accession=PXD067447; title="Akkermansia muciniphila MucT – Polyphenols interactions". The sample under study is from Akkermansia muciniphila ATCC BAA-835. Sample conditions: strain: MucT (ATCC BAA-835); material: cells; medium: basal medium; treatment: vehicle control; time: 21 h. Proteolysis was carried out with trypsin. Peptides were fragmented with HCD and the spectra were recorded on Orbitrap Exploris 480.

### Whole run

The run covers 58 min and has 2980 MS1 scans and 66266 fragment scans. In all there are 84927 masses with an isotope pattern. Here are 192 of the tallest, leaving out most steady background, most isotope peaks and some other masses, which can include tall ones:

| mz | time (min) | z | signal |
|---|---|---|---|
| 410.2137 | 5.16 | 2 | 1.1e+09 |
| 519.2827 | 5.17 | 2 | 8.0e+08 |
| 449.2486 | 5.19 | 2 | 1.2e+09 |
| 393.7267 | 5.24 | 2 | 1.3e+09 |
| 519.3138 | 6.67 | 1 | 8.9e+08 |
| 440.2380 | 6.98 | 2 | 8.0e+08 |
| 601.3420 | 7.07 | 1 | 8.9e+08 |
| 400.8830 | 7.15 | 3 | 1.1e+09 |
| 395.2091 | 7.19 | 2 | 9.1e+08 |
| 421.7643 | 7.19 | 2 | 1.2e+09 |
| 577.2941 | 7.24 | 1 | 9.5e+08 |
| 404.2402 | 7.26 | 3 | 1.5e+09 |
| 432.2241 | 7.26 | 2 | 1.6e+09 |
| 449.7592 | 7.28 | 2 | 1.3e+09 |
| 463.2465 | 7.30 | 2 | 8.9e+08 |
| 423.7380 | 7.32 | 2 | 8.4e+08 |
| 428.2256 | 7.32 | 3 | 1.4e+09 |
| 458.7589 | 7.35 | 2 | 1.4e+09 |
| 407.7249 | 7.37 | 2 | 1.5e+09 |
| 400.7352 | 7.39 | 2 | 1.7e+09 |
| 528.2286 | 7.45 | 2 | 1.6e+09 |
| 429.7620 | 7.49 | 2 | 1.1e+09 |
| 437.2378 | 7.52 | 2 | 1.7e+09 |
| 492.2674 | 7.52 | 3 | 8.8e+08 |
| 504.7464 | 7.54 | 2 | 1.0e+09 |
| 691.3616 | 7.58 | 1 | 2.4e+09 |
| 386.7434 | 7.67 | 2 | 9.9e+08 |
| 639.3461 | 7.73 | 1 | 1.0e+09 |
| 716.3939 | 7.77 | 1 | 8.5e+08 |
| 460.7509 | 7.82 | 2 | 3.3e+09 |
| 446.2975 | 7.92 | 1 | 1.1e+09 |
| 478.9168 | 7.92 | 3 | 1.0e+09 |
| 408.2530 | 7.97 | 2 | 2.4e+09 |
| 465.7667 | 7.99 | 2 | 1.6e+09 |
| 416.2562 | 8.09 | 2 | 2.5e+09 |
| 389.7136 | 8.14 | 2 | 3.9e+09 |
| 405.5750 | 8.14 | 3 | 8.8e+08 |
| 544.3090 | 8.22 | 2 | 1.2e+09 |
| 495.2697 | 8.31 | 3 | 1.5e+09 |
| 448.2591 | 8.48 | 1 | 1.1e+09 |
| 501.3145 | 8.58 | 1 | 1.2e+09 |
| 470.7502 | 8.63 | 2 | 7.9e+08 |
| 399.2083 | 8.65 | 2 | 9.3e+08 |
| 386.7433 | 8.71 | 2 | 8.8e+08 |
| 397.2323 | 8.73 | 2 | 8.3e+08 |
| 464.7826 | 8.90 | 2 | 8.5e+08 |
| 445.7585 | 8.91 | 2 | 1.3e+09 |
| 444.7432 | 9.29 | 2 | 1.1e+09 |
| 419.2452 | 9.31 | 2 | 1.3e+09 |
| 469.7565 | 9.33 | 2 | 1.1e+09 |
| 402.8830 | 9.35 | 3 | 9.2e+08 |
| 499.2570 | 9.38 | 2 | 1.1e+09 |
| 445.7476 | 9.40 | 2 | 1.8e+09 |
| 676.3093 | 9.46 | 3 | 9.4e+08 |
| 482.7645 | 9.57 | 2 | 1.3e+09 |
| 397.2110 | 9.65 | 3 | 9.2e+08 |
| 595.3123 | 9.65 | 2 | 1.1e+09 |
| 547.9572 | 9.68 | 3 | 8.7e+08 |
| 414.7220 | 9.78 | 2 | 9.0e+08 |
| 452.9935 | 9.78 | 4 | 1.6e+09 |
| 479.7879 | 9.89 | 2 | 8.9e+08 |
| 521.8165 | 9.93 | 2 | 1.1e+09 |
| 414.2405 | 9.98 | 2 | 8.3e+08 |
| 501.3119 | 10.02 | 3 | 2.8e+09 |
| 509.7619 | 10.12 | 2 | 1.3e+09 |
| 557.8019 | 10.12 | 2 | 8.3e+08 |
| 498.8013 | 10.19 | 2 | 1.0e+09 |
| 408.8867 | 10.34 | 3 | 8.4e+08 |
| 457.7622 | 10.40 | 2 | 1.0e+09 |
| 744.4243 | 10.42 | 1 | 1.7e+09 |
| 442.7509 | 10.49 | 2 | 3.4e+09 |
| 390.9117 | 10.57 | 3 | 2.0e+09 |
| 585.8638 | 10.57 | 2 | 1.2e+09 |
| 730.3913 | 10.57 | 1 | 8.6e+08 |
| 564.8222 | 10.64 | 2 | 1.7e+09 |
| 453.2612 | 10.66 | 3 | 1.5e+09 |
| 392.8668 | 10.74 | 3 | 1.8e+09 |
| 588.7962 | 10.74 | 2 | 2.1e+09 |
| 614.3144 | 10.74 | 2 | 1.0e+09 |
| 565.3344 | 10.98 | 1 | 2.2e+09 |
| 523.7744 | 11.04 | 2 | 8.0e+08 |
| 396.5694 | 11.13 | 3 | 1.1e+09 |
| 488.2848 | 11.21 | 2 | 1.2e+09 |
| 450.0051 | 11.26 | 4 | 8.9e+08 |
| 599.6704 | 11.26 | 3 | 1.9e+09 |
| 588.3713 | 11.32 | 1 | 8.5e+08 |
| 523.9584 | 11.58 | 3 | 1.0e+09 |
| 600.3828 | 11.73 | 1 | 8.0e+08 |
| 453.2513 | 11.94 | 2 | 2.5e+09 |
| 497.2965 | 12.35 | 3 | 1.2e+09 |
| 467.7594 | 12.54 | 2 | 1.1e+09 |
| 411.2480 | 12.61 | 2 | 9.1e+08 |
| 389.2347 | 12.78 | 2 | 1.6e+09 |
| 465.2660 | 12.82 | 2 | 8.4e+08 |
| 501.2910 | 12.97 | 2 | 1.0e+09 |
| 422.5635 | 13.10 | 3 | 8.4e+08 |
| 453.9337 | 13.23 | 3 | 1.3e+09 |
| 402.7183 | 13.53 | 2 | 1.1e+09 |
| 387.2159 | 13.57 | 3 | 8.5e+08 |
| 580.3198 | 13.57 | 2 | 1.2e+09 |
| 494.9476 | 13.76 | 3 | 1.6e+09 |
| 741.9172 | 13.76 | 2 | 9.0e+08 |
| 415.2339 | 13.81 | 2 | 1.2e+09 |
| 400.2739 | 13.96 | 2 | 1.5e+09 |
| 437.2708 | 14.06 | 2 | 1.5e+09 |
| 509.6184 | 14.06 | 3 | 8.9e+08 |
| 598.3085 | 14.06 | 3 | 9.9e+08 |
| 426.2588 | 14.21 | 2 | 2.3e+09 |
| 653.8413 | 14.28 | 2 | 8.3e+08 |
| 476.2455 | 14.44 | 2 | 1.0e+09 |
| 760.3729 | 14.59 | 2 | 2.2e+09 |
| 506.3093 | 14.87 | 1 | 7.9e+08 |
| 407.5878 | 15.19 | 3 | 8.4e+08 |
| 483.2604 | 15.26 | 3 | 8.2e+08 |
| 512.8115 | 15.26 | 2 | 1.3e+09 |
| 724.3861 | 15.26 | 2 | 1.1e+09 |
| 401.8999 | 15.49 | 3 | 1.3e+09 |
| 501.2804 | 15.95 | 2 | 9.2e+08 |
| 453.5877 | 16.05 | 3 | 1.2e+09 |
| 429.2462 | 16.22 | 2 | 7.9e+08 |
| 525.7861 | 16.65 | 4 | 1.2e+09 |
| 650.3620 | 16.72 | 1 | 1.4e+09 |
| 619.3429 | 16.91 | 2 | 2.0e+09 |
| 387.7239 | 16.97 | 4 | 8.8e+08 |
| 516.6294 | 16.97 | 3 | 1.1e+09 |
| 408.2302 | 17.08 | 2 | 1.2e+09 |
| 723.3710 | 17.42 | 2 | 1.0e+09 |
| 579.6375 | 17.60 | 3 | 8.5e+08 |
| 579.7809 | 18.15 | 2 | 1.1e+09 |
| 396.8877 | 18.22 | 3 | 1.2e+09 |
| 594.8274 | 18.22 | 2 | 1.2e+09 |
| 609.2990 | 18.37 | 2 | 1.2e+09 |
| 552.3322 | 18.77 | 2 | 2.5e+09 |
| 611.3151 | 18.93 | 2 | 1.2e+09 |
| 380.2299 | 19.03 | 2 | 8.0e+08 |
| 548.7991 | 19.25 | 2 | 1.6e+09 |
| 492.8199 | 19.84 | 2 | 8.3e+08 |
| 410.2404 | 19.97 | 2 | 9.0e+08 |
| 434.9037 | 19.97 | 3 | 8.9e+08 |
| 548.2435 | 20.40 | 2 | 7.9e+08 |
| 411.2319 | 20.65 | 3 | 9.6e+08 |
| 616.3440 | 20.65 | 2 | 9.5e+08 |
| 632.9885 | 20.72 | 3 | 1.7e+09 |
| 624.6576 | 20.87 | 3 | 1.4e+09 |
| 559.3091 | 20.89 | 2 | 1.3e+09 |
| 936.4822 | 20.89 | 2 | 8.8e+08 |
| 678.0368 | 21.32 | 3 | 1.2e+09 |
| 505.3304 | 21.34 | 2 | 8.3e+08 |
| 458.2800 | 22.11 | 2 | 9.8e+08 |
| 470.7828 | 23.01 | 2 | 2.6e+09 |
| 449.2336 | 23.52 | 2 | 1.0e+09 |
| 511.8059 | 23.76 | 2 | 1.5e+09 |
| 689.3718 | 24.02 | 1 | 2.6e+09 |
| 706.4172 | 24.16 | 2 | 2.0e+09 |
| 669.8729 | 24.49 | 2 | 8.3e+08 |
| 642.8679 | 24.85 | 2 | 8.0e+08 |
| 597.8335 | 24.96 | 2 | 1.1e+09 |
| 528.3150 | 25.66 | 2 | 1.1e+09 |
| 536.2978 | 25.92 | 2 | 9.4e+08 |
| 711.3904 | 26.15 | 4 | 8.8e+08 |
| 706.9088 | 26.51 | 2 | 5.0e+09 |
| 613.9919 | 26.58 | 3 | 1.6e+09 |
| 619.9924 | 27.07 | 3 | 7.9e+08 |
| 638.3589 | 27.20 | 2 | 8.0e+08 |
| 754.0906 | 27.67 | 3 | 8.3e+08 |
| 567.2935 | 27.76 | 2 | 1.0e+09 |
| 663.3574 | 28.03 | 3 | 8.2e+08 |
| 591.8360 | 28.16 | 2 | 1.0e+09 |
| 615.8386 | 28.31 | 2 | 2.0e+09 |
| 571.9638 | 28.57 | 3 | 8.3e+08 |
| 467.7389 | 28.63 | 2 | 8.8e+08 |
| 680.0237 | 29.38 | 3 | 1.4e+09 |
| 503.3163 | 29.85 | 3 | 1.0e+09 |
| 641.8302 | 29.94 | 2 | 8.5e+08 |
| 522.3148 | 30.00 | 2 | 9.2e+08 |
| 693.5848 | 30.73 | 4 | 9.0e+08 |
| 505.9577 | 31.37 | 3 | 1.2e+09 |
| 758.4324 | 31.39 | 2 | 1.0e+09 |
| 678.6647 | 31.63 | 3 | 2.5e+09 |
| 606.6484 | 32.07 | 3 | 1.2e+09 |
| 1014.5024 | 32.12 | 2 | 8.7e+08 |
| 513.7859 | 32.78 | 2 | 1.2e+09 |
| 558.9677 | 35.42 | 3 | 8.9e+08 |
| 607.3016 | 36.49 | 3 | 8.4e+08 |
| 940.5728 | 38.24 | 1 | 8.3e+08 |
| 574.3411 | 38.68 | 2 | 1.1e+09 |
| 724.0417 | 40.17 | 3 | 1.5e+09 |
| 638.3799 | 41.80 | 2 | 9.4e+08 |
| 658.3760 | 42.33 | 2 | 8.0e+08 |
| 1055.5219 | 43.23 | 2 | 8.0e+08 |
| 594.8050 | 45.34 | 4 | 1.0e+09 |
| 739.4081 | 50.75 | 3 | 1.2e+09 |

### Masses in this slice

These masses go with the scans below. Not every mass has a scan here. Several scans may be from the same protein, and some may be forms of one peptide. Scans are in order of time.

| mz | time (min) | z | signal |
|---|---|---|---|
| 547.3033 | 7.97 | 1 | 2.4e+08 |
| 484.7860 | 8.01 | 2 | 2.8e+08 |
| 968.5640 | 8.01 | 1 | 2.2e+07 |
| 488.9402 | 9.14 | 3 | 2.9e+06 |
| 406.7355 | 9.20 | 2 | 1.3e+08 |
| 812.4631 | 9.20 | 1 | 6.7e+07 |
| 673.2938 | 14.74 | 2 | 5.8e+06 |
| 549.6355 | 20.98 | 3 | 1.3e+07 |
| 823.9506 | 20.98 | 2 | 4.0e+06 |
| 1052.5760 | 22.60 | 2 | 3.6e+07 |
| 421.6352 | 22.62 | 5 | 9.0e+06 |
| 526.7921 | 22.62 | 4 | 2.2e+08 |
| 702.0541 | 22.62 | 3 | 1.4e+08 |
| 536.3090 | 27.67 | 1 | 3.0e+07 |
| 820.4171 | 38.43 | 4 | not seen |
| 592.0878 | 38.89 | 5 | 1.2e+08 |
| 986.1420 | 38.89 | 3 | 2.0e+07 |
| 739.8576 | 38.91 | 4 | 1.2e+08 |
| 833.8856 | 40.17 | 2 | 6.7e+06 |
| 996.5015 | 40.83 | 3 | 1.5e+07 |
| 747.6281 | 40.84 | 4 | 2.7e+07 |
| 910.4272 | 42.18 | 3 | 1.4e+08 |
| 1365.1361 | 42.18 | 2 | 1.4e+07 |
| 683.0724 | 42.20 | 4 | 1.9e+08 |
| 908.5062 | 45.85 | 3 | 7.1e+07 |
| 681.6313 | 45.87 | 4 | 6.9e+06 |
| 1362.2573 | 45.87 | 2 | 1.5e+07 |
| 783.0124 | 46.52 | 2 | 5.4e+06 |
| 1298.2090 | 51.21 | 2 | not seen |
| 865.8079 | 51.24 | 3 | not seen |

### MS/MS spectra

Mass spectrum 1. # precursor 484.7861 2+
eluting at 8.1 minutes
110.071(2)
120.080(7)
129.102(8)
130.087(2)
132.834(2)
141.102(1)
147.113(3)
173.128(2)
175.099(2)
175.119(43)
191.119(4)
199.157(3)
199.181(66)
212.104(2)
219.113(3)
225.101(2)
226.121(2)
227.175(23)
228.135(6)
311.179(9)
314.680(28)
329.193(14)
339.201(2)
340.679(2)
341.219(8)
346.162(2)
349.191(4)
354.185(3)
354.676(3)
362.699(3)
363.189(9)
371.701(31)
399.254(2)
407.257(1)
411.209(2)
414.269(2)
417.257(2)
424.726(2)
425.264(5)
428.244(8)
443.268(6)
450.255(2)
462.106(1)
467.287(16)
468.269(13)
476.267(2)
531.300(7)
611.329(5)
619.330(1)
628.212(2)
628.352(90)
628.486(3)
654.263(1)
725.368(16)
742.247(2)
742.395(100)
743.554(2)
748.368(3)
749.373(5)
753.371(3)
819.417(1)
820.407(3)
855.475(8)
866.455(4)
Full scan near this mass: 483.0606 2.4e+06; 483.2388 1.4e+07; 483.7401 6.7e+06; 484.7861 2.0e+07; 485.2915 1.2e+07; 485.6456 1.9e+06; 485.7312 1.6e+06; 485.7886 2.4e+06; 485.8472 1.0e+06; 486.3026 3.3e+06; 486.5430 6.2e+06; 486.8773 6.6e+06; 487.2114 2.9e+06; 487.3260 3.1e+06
Fragment assignments: 175.119 y1, 417.257 y3, 531.300 y4, 628.352 y5, 314.680 y5++, 742.395 y6, 371.701 y6++, 855.475 y7, 428.244 y7++, 227.175 b2, 341.219 b3, 611.329 y5-NH3, 725.368 y6-NH3, 363.189 y6-NH3++, 199.181 a2, 476.267 prec-NH3++, 212.104 int. NP, 228.135 int. IN
ID: LINPNNKR
Match probability: 99%

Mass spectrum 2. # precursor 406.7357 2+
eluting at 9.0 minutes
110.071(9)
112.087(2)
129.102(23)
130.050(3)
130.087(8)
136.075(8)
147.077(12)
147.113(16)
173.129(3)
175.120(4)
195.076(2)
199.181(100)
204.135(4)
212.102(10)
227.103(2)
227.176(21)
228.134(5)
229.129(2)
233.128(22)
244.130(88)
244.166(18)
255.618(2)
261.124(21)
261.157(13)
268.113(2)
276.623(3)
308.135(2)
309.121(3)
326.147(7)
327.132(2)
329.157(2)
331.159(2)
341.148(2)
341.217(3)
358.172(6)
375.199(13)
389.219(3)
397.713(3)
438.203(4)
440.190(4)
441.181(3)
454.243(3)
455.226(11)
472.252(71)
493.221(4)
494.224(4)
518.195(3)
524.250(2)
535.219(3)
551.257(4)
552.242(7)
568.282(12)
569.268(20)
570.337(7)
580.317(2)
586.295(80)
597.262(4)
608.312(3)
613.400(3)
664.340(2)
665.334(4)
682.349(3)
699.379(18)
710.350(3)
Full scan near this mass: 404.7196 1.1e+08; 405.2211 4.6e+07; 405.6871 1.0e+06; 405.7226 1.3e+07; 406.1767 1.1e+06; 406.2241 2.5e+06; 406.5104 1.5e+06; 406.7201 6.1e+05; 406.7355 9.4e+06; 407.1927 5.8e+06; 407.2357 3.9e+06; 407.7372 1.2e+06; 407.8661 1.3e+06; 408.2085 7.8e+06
Compared with scan 1, the neutral mass is about 156.10 Da lighter. Recurring here: that scan's b2 and b3. Moved by the same mass: scan 1's y3 to 261.157 (y2 here), y4 to 375.199 (y3 here), y5 to 472.252 (y4 here), y6 to 586.295 (y5 here), y7 to 699.379 (y6 here).
Fragment assignments: 147.113 y1, 261.157 y2, 375.199 y3, 472.252 y4, 586.295 y5, 699.379 y6, 227.176 b2, 341.217 b3, 129.102 y1-H2O, 130.087 y1-NH3, 244.130 y2-NH3, 358.172 y3-NH3, 454.243 y4-H2O, 455.226 y4-NH3, 569.268 y5-NH3, 682.349 y6-NH3, 199.181 a2, 212.102 int. NP, 228.134 int. IN, 326.147 int. NPN, 440.190 int. NPNN
ID: LINPNNK
Match probability: 99%

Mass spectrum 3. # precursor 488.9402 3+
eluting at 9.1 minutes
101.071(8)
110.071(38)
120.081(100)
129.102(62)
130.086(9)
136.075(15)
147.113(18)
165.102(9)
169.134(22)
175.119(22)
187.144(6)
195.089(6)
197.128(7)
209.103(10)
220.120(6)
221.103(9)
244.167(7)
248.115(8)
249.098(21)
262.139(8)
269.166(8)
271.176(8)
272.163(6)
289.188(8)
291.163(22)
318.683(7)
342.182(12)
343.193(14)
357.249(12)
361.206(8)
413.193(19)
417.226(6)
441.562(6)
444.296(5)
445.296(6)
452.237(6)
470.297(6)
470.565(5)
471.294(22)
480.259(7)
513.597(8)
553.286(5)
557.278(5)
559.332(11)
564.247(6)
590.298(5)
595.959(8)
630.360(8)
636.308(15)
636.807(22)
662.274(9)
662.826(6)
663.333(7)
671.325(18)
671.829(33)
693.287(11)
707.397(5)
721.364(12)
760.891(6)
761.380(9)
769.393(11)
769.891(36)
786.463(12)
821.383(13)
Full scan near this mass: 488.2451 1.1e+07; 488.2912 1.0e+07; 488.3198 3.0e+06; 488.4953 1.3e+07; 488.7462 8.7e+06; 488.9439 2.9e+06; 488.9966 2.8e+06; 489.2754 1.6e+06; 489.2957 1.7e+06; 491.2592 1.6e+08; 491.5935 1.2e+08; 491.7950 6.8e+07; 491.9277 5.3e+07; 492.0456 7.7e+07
Fragment assignments: 147.113 y1, 289.188 y3, 630.360 y7, 452.237 b4, 318.683 b6++, 707.397 b7, 129.102 y1-H2O, 130.086 y1-NH3, 271.176 y3-H2O, 272.163 y3-NH3, 101.071 immonium Q, 110.071 immonium H
ID: RAHSIAAQGGINAAK
Match probability: 90%

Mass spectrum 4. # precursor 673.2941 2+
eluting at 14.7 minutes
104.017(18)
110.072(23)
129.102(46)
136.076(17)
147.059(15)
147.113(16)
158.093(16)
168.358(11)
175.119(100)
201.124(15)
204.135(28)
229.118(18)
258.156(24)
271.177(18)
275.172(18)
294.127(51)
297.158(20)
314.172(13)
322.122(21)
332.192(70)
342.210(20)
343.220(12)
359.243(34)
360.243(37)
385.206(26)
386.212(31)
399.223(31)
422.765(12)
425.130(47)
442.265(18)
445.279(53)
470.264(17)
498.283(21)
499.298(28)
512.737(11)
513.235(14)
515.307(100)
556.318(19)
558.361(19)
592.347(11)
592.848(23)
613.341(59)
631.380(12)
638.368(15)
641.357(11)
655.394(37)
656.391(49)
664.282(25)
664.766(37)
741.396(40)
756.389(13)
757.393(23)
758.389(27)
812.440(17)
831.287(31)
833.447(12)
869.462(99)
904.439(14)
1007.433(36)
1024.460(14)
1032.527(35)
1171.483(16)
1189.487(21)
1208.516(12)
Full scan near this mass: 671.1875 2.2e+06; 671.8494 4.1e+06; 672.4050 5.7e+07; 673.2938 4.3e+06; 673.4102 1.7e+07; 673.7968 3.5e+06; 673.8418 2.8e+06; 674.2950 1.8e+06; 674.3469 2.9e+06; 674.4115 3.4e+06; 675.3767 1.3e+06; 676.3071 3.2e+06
Fragment assignments: 175.119 y1, 515.307 y4, 758.389 y6, 1024.460 y8, 512.737 y8++, 322.122 b2, 425.130 b3, 831.287 b6, 1171.483 b9, 158.093 y1-NH3, 498.283 y4-NH3, 904.439 y7-NH3, 1007.433 y8-NH3, 147.059 a1, 294.127 a2, 664.282 prec-H2O++, 136.076 immonium Y, 513.235 y8++ isotope
ID: C(pam)FCYQDSPRR
Match probability: 60%

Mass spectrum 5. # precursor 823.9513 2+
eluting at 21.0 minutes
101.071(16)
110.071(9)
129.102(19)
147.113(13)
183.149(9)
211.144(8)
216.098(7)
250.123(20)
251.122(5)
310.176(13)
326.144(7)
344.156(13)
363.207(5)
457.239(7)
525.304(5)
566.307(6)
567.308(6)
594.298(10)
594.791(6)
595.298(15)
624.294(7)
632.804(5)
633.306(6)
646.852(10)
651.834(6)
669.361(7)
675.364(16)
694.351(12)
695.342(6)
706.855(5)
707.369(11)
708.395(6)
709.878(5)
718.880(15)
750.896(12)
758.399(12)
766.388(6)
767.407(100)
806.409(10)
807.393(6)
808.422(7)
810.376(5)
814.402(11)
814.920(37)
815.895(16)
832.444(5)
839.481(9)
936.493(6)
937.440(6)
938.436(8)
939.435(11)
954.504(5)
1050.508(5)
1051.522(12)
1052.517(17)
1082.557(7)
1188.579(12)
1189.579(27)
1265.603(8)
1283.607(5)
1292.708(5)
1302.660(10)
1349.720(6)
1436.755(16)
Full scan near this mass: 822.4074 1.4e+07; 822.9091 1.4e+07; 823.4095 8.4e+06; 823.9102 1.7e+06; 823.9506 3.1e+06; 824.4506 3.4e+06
Fragment assignments: 147.113 y1, 310.176 y2, 525.304 y4, 839.481 y6, 954.504 y7, 1082.557 y8, 1292.708 y10, 646.852 y10++, 1349.720 y11, 675.364 y11++, 1436.755 y12, 718.880 y12++, 767.407 y13++, 211.144 b2, 808.422 b8, 669.361 b12++, 750.896 b13++, 129.102 y1-H2O, 694.351 y5-NH3, 936.493 y7-H2O, 709.878 y12-H2O++, 758.399 y13-H2O++, 183.149 a2, 101.071 immonium Q
ID: IPSGPIQDKWSKYK
Match probability: 99%
Probable co-eluting peptide: NTQLHLQDETTICK, 2+, precursor 822.41. Ions: 216.098 b2, 250.123 y2, 344.156 b3, 363.207 y3, 457.239 b4, 594.298 b5, 1050.508 y9

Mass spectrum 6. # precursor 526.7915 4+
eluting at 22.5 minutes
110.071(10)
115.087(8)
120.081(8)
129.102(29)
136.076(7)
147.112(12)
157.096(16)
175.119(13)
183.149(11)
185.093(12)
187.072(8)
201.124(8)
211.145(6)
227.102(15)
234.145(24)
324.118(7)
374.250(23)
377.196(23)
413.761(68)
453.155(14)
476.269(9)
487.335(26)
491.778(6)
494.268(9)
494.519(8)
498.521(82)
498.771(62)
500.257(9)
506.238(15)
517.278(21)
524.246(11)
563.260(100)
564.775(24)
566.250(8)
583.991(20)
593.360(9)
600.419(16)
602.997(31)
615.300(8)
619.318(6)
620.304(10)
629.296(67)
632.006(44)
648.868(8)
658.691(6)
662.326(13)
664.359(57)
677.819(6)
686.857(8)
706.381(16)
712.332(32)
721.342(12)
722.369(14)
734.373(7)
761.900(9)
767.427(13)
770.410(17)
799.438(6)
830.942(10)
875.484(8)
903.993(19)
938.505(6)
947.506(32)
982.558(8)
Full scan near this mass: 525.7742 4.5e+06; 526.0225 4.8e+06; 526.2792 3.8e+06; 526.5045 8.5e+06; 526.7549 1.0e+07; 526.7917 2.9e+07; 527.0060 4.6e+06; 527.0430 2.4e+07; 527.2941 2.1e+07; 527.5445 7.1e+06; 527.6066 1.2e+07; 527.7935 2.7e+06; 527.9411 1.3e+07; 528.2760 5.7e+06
Compared with scan 5, this peptide measures about 457.25 Da heavier. The peaks in common include scan 5's b2 and y1. Shifted by that mass, divided by the ion's charge: scan 5's y2 to 767.427 (y6 here), y4 to 982.558 (y8 here), y10++ to 875.484 (y14++ here), y11++ to 903.993 (y15++ here), y12++ to 947.506 (y16++ here).
Fragment assignments: 147.112 y1, 234.145 y2, 476.269 y4, 767.427 y6, 982.558 y8, 491.778 y8++, 648.868 y10++, 706.381 y11++, 770.410 y12++, 875.484 y14++, 583.991 y14+++, 903.993 y15++, 602.997 y15+++, 947.506 y16++, 632.006 y16+++, 664.359 y17+++, 498.521 y17++++, 211.145 b2, 129.102 y1-H2O, 761.900 y12-NH3++, 938.505 y16-H2O++, 183.149 a2, 136.076 immonium Y, 498.771 y17++++ isotope
ID: IPSGPIQDKWSKYKLESK
Match probability: 99%
Probable co-eluting peptide: DLSHAPLHGAEEPSVGEVCR, 4+, precursor 526.50. Ions: 175.119 y1, 377.196 y3, 506.238 y4, 524.246 b5, 563.260 y5, 662.326 y6

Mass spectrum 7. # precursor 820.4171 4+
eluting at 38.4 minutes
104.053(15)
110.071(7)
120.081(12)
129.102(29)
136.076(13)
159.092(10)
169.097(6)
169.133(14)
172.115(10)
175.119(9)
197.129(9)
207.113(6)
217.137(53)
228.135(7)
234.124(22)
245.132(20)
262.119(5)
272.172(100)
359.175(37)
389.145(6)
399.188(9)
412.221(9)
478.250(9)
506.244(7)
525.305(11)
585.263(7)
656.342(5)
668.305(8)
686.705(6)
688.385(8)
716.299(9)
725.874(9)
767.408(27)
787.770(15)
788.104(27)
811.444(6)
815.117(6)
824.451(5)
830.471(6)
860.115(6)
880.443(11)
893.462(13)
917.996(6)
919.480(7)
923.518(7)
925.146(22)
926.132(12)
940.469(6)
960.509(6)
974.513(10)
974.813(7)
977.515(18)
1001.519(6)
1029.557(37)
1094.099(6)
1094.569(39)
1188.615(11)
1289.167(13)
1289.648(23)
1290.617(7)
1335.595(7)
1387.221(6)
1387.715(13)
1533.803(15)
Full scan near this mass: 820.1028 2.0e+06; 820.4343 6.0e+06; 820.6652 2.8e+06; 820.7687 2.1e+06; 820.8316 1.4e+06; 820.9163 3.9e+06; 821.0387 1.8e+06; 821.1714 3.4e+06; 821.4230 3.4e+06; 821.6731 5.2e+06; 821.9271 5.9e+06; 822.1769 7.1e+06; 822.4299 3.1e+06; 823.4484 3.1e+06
Fragment assignments: 525.305 y4, 1533.803 y13, 767.408 y13++, 923.518 y16++, 1029.557 y18++, 686.705 y18+++, 1387.221 y24++, 925.146 y24+++, 245.132 b2, 359.175 b3, 506.244 b4, 129.102 y1-H2O, 217.137 a2, 478.250 a4, 389.145 int. SDW, 399.188 int. PVSD, 412.221 int. PDAK, 104.053 immonium M, 120.081 immonium F, 136.076 immonium Y, 159.092 immonium W, 1387.715 y24++ isotope
ID: MINFPVSDWMPDAKIPSGPIQDKWSKYK
Match probability: 90%

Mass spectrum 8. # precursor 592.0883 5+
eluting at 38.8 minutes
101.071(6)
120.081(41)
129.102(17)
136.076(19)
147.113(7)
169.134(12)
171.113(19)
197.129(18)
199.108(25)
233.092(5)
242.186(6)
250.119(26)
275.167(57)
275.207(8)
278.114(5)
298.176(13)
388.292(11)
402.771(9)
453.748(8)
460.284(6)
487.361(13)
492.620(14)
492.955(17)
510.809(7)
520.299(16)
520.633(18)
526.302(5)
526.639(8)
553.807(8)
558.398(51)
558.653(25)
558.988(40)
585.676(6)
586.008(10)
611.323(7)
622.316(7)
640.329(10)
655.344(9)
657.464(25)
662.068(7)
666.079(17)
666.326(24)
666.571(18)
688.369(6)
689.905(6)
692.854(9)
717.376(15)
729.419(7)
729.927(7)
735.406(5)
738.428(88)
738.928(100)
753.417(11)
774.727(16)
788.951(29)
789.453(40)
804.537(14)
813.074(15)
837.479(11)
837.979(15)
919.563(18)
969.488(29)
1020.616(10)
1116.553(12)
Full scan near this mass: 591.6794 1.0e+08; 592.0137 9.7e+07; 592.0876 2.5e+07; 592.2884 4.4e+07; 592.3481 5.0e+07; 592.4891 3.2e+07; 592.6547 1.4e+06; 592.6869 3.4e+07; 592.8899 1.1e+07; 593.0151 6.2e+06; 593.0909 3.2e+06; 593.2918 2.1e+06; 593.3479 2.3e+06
Fragment assignments: 275.167 y4++, 453.748 y8++, 553.807 y10++, 611.323 y11++, 692.854 y12++, 655.344 y16+++, 688.369 y17+++, 717.376 y18+++, 774.727 y20+++, 813.074 y21+++, 278.114 b2, 250.119 a2, 101.071 immonium Q, 120.081 immonium F, 136.076 immonium Y
ID: NYQNDGDSVYRLFYDTVKGGDFRAR
Match probability: 90%
Probable co-eluting peptide: VPTPTGSLTDFVAVLKK, 3+, precursor 591.68. Ions: 147.113 y1, 197.129 b2, 275.207 y2, 298.176 b3, 388.292 y3, 487.361 y4, 558.398 y5, 640.329 b7, 657.464 y6, 753.417 b8, 804.537 y7, 919.563 y8, 969.488 b10, 1020.616 y9, 1116.553 b11

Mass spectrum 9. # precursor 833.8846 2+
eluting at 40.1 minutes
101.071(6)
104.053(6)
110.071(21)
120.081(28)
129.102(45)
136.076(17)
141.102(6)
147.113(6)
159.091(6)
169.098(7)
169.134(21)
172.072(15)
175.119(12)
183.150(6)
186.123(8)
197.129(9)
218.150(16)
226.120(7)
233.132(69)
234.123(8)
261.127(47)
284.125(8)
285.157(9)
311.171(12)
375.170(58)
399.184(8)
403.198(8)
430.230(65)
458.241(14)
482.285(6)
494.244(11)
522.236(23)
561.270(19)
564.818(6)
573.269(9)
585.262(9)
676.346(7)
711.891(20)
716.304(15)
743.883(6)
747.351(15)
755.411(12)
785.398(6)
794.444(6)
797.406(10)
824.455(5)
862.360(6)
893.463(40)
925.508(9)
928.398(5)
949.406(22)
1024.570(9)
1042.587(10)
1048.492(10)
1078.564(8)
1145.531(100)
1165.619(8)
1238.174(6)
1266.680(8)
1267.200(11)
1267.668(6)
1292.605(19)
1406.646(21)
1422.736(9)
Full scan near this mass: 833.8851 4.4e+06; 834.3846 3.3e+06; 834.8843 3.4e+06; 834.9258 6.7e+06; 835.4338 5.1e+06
Fragment assignments: 147.113 y1, 218.150 y2, 430.230 y4, 561.270 y5, 747.351 y6, 949.406 y8, 1145.531 y10, 573.269 y10++, 1292.605 y11, 1406.646 y12, 261.127 b2, 375.170 b3, 522.236 b4, 129.102 y1-H2O, 197.129 b2-CH4SO, 311.171 b3-CH4SO, 458.241 b4-CH4SO, 233.132 a2, 494.244 a4, 284.125 int. PDA, 399.184 int. PVSD, 716.304 int. PVSDWM, 104.053 immonium M, 120.081 immonium F, 159.091 immonium W
ID: M(ox)INFPVSDWMPDAK
Match probability: 99%

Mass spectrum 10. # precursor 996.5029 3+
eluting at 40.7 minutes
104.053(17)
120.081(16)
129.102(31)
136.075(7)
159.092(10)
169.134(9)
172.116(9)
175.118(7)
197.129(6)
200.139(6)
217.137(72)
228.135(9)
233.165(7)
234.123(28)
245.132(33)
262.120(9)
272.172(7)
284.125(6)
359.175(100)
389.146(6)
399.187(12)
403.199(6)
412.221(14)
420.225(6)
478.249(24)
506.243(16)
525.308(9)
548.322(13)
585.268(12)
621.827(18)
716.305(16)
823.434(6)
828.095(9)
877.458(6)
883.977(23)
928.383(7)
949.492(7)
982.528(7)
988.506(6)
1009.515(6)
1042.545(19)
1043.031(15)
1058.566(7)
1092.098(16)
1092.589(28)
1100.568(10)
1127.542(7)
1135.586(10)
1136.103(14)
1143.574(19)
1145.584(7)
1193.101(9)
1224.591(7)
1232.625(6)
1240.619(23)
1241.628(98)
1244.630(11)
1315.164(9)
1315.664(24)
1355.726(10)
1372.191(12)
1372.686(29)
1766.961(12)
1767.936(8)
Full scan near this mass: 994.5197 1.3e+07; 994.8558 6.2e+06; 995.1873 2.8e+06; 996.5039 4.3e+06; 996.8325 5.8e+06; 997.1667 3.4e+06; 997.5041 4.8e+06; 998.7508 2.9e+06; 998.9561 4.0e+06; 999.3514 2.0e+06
Compared with scan 7, the neutral mass is about 291.15 Da lighter. The peaks in common include that scan's b2, b3 and b4. Shifted by that mass, divided by the ion's charge: scan 7's y13++ to 621.827 (y11++ here), y18++ to 883.977 (y16++ here), y24++ to 1241.628 (y22++ here).
Fragment assignments: 420.225 y3, 548.322 y4, 1058.566 y9, 1145.584 y10, 621.827 y11++, 1355.726 y12, 1766.961 y16, 883.977 y16++, 949.492 y17++, 1042.545 y18++, 1143.574 y20++, 1193.101 y21++, 1241.628 y22++, 1315.164 y23++, 1372.191 y24++, 245.132 b2, 359.175 b3, 506.243 b4, 129.102 y1-H2O, 403.199 y3-NH3, 1232.625 y22-H2O++, 217.137 a2, 478.249 a4, 169.134 int. PV-CO, 197.129 int. PV, 200.139 int. AK, 228.135 int. IN, 234.123 int. NF-CO, 262.120 int. NF, 284.125 int. PDA, 389.146 int. SDW, 399.187 int. PVSD, 412.221 int. PDAK, 525.308 int. PDAKI, 585.268 int. PVSDW, 716.305 int. PVSDWM, 104.053 immonium M, 120.081 immonium F, 159.092 immonium W, 1315.664 y23++ isotope, 1372.686 y24++ isotope
ID: MINFPVSDWMPDAKIPSGPIQDKWSK
Match probability: 99%

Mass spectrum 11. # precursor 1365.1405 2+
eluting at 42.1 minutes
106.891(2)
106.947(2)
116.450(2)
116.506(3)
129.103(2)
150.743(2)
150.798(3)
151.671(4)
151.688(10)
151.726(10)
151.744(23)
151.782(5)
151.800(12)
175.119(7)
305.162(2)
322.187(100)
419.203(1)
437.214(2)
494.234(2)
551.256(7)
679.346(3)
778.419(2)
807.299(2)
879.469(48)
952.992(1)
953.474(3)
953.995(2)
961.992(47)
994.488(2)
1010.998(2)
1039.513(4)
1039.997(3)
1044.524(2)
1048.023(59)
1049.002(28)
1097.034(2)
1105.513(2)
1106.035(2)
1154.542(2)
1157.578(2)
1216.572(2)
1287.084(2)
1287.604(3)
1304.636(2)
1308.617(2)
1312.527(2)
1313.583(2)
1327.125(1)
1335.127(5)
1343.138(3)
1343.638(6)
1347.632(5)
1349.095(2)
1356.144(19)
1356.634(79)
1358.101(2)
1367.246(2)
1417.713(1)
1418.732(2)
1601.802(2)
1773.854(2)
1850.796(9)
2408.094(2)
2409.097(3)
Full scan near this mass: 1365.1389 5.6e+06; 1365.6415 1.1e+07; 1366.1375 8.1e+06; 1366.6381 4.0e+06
Fragment assignments: 175.119 y1, 322.187 y2, 437.214 y3, 494.234 y4, 551.256 y5, 679.346 y6, 778.419 y7, 879.469 y8, 994.488 y9, 1304.636 y11, 1417.713 y12, 961.992 y16++, 1048.023 y18++, 1105.513 y19++, 807.299 b7, 1850.796 b15, 2408.094 b21, 305.162 y2-NH3, 419.203 y3-H2O, 1287.604 y11-NH3, 952.992 y16-H2O++, 953.474 y16-NH3++, 1010.998 y17-NH3++, 1039.513 y18-NH3++, 1356.144 prec-H2O++, 1356.634 prec-NH3++, 2409.097 b21 isotope
ID: NYQNDGDSVYRLFYDTVKGGDFR
Match probability: 99%

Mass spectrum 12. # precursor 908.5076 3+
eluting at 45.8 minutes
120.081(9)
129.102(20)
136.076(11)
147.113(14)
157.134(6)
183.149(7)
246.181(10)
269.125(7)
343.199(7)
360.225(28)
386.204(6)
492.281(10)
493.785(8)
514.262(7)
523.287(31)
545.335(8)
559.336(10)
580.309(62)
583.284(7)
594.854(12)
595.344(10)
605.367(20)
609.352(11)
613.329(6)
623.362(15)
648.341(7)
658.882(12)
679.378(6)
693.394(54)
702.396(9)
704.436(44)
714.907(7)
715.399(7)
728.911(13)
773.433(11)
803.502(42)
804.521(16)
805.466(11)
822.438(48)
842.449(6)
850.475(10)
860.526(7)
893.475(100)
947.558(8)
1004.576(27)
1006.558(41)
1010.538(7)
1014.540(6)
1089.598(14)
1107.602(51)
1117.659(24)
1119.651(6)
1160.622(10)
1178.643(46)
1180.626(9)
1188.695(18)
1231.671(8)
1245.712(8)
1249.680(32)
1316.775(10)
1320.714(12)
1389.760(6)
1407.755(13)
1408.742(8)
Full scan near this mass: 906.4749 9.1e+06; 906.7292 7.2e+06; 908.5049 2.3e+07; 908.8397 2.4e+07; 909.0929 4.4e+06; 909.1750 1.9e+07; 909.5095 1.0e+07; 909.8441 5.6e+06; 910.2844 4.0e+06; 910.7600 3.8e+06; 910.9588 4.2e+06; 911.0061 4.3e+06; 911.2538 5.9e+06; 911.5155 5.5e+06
Fragment assignments: 147.113 y1, 246.181 y2, 360.225 y3, 523.287 y4, 580.309 y5, 693.394 y6, 822.438 y7, 893.475 y8, 1006.558 y9, 1107.602 y10, 1178.643 y11, 1249.680 y12, 1320.714 y13, 1407.755 y14, 1010.538 y22++, 492.281 b4, 605.367 b5, 704.436 b6, 803.502 b7, 860.526 b8, 947.558 b9, 1004.576 b10, 1117.659 b11, 559.336 b11++, 1188.695 b12, 594.854 b12++, 1245.712 b13, 623.362 b13++, 658.882 b14++, 702.396 b15++, 773.433 b17++, 129.102 y1-H2O, 343.199 y3-NH3, 1089.598 y10-H2O, 1160.622 y11-H2O, 1231.671 y12-H2O, 493.785 b10-H2O++, 728.911 b16-H2O++, 850.475 b19-H2O++, 136.076 immonium Y
ID: KYTVLVVGSGLAGASAAATLAELGYNVK
Match probability: 99%

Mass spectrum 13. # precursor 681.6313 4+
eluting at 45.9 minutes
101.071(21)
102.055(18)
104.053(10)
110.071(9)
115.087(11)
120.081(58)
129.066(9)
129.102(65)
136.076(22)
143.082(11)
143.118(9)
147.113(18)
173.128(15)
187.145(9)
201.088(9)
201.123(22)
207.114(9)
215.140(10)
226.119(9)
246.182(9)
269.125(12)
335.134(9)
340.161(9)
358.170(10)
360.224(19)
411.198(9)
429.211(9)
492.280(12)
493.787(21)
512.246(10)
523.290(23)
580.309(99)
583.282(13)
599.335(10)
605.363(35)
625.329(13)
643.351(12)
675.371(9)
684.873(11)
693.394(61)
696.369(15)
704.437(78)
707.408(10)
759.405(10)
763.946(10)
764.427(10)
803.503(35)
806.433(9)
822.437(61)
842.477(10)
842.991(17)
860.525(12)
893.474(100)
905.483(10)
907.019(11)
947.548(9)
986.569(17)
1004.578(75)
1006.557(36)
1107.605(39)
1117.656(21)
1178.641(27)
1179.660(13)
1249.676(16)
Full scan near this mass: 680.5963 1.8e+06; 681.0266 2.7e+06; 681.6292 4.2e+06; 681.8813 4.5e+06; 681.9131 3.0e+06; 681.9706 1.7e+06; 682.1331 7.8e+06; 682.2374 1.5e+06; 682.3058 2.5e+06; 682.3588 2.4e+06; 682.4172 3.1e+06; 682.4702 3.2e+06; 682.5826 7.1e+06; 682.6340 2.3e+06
The same neutral mass as scan 12, at another charge and at about the same time. Recurring here: that scan's y5, y6, y7, y8, y9, y10, y11 and y12.
Fragment assignments: 147.113 y1, 246.182 y2, 360.224 y3, 523.290 y4, 580.309 y5, 693.394 y6, 822.437 y7, 893.474 y8, 1006.557 y9, 1107.605 y10, 1178.641 y11, 1249.676 y12, 492.280 b4, 605.363 b5, 704.437 b6, 803.503 b7, 860.525 b8, 947.548 b9, 1004.578 b10, 1117.656 b11, 129.102 y1-H2O, 759.405 y16-H2O++, 986.569 b10-H2O, 493.787 b10-H2O++, 764.427 b17-H2O++, 907.019 b20-H2O++, 101.071 int. AG-CO, 115.087 int. AA-CO, 129.066 int. AG, 143.082 int. AA, 173.128 int. TV-CO, 187.145 int. TL-CO, 201.088 int. AE, 201.123 int. TV, 215.140 int. TL, 335.134 int. GYN, 102.055 immonium E, 136.076 immonium Y
ID: KYTVLVVGSGLAGASAAATLAELGYNVK
Match probability: 99%

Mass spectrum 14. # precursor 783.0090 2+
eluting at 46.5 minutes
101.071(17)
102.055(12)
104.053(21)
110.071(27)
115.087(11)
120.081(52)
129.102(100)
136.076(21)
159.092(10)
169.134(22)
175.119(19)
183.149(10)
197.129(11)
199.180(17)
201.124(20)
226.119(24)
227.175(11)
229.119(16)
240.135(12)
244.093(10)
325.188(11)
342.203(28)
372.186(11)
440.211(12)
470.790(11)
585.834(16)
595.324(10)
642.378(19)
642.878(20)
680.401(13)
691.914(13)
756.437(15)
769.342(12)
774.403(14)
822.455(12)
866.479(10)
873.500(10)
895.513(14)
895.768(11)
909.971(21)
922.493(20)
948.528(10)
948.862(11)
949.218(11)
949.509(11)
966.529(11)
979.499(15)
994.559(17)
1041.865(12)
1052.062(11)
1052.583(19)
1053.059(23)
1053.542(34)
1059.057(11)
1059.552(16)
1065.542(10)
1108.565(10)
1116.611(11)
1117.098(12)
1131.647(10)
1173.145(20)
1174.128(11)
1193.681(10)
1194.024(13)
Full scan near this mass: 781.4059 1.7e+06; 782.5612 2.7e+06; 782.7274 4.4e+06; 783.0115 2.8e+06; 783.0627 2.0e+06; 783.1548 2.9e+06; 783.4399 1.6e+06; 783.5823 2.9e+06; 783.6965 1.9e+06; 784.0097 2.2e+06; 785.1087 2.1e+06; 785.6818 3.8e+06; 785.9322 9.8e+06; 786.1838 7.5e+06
Fragment assignments: none made
ID: unidentified

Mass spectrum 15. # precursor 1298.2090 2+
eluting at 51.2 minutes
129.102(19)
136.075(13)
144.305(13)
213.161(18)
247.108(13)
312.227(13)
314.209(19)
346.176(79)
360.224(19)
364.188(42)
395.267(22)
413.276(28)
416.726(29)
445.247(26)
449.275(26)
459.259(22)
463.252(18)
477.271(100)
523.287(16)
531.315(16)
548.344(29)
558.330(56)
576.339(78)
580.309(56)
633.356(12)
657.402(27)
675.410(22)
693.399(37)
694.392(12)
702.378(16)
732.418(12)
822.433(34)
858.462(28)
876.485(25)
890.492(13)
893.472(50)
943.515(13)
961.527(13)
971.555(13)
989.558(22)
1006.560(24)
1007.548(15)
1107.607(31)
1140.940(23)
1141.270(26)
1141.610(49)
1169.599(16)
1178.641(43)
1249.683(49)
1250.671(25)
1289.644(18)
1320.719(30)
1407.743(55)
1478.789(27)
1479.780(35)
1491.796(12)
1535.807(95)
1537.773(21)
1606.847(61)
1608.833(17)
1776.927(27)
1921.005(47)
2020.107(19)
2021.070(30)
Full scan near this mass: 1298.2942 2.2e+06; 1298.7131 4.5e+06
Relative to scan 13, this peptide measures about 128.09 Da lighter. Recurring here: that scan's y5, y6, y7, y8, y9, y10, y11 and y12. Moved by the same mass: scan 13's b4 to 364.188 (b3 here), b5 to 477.271 (b4 here), b6 to 576.339 (b5 here), b7 to 675.410 (b6 here), b10 to 876.485 (b9 here).
Fragment assignments: 360.224 y3, 523.287 y4, 580.309 y5, 693.399 y6, 822.433 y7, 893.472 y8, 1006.560 y9, 1107.607 y10, 1178.641 y11, 1249.683 y12, 1320.719 y13, 1407.743 y14, 1478.789 y15, 1535.807 y16, 1606.847 y17, 1776.927 y19, 1921.005 y21, 364.188 b3, 477.271 b4, 576.339 b5, 675.410 b6, 876.485 b9, 989.558 b10, 129.102 y1-H2O, 247.108 b2-H2O, 346.176 b3-H2O, 459.259 b4-H2O, 558.330 b5-H2O, 657.402 b6-H2O, 858.462 b9-H2O, 971.555 b10-H2O, 449.275 a4, 548.344 a5, 213.161 int. VL, 312.227 int. VLV, 314.209 int. TVL, 413.276 int. TVLV, 136.075 immonium Y
ID: YTVLVVGSGLAGASAAATLAELGYNVK
Match probability: 99%

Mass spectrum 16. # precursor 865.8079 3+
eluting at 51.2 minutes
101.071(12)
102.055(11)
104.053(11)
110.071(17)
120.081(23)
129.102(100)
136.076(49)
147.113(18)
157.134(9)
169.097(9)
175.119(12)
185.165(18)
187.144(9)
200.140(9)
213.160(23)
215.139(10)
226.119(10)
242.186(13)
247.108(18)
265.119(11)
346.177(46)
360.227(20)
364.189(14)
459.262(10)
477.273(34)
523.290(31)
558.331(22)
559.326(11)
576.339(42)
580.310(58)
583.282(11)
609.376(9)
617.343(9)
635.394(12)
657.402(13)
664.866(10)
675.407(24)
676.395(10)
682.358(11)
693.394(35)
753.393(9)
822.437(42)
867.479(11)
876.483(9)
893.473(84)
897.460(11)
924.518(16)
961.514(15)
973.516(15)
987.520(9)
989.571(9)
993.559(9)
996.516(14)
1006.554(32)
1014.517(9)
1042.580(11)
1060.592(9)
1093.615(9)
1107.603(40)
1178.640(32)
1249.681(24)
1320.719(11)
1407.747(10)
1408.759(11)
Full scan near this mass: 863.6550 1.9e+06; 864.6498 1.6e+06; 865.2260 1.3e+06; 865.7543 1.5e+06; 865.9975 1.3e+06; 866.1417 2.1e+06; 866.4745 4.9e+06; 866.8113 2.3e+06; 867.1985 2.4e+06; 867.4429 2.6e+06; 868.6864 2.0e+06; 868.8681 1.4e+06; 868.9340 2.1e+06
The same neutral mass as scan 15, at another charge and at about the same time. Shared peaks include scan 15's y7, y8, y9, y10, y11, y12, y13 and y14.
Fragment assignments: 147.113 y1, 360.227 y3, 523.290 y4, 580.310 y5, 693.394 y6, 822.437 y7, 893.473 y8, 1006.554 y9, 1107.603 y10, 1178.640 y11, 1249.681 y12, 1320.719 y13, 1407.747 y14, 265.119 b2, 364.189 b3, 477.273 b4, 576.339 b5, 675.407 b6, 876.483 b9, 989.571 b10, 1060.592 b11, 129.102 y1-H2O, 247.108 b2-H2O, 346.177 b3-H2O, 459.262 b4-H2O, 558.331 b5-H2O, 657.402 b6-H2O, 185.165 int. VL-CO, 187.144 int. TL-CO, 213.160 int. VL, 215.139 int. TL, 102.055 immonium E, 136.076 immonium Y, 1408.759 y14 isotope
ID: YTVLVVGSGLAGASAAATLAELGYNVK
Match probability: 99%

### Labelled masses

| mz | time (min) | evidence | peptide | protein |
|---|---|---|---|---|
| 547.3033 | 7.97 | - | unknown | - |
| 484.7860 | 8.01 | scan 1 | LINPNNKR | succinate dehydrogenase (B2UQS9) |
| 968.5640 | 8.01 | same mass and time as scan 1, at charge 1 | LINPNNKR | succinate dehydrogenase (B2UQS9) |
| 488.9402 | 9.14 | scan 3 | RAHSIAAQGGINAAK | succinate dehydrogenase (B2UQS9) |
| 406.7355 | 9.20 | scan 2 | LINPNNK | succinate dehydrogenase (B2UQS9) |
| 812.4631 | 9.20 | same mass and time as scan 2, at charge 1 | LINPNNK | succinate dehydrogenase (B2UQS9) |
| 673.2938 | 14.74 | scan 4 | C(pam)FCYQDSPRR (uncertain) | succinate dehydrogenase (B2UQS9), if the peptide is right |
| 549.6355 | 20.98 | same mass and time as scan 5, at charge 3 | IPSGPIQDKWSKYK | succinate dehydrogenase (B2UQS9) |
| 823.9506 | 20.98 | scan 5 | IPSGPIQDKWSKYK | succinate dehydrogenase (B2UQS9) |
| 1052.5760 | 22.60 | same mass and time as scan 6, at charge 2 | IPSGPIQDKWSKYKLESK | succinate dehydrogenase (B2UQS9) |
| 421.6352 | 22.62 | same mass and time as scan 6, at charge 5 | IPSGPIQDKWSKYKLESK | succinate dehydrogenase (B2UQS9) |
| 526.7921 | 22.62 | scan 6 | IPSGPIQDKWSKYKLESK | succinate dehydrogenase (B2UQS9) |
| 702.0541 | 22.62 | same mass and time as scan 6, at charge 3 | IPSGPIQDKWSKYKLESK | succinate dehydrogenase (B2UQS9) |
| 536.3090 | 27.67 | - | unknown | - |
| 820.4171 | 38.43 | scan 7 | MINFPVSDWMPDAKIPSGPIQDKWSKYK | succinate dehydrogenase (B2UQS9) |
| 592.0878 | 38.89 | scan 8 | NYQNDGDSVYRLFYDTVKGGDFRAR | succinate dehydrogenase (B2UQS9) |
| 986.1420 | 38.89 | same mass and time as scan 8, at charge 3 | NYQNDGDSVYRLFYDTVKGGDFRAR | succinate dehydrogenase (B2UQS9) |
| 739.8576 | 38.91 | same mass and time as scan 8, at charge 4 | NYQNDGDSVYRLFYDTVKGGDFRAR | succinate dehydrogenase (B2UQS9) |
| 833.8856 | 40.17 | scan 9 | M(ox)INFPVSDWMPDAK | succinate dehydrogenase (B2UQS9) |
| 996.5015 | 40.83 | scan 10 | MINFPVSDWMPDAKIPSGPIQDKWSK | succinate dehydrogenase (B2UQS9) |
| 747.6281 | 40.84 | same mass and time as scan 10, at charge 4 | MINFPVSDWMPDAKIPSGPIQDKWSK | succinate dehydrogenase (B2UQS9) |
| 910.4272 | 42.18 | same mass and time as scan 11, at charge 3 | NYQNDGDSVYRLFYDTVKGGDFR | succinate dehydrogenase (B2UQS9) |
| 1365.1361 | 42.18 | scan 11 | NYQNDGDSVYRLFYDTVKGGDFR | succinate dehydrogenase (B2UQS9) |
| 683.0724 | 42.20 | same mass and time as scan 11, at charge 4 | NYQNDGDSVYRLFYDTVKGGDFR | succinate dehydrogenase (B2UQS9) |
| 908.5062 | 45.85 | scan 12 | KYTVLVVGSGLAGASAAATLAELGYNVK | succinate dehydrogenase (B2UQS9) |
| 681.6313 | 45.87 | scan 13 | KYTVLVVGSGLAGASAAATLAELGYNVK | succinate dehydrogenase (B2UQS9) |
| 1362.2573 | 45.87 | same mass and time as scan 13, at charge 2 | KYTVLVVGSGLAGASAAATLAELGYNVK | succinate dehydrogenase (B2UQS9) |
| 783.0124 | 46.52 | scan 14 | unknown | - |
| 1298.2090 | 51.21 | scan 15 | YTVLVVGSGLAGASAAATLAELGYNVK | succinate dehydrogenase (B2UQS9) |
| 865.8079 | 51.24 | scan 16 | YTVLVVGSGLAGASAAATLAELGYNVK | succinate dehydrogenase (B2UQS9) |

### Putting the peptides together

- Scans 1, 2, 3, 5, 6, 7, 8, 9, 10, 11, 12, 13, 15 and 16: 12 peptides of succinate dehydrogenase (Amuc_0985, B2UQS9). These scans cover residues 1-68 and 78-117 of its 652 residues. Scan 4 may belong here too.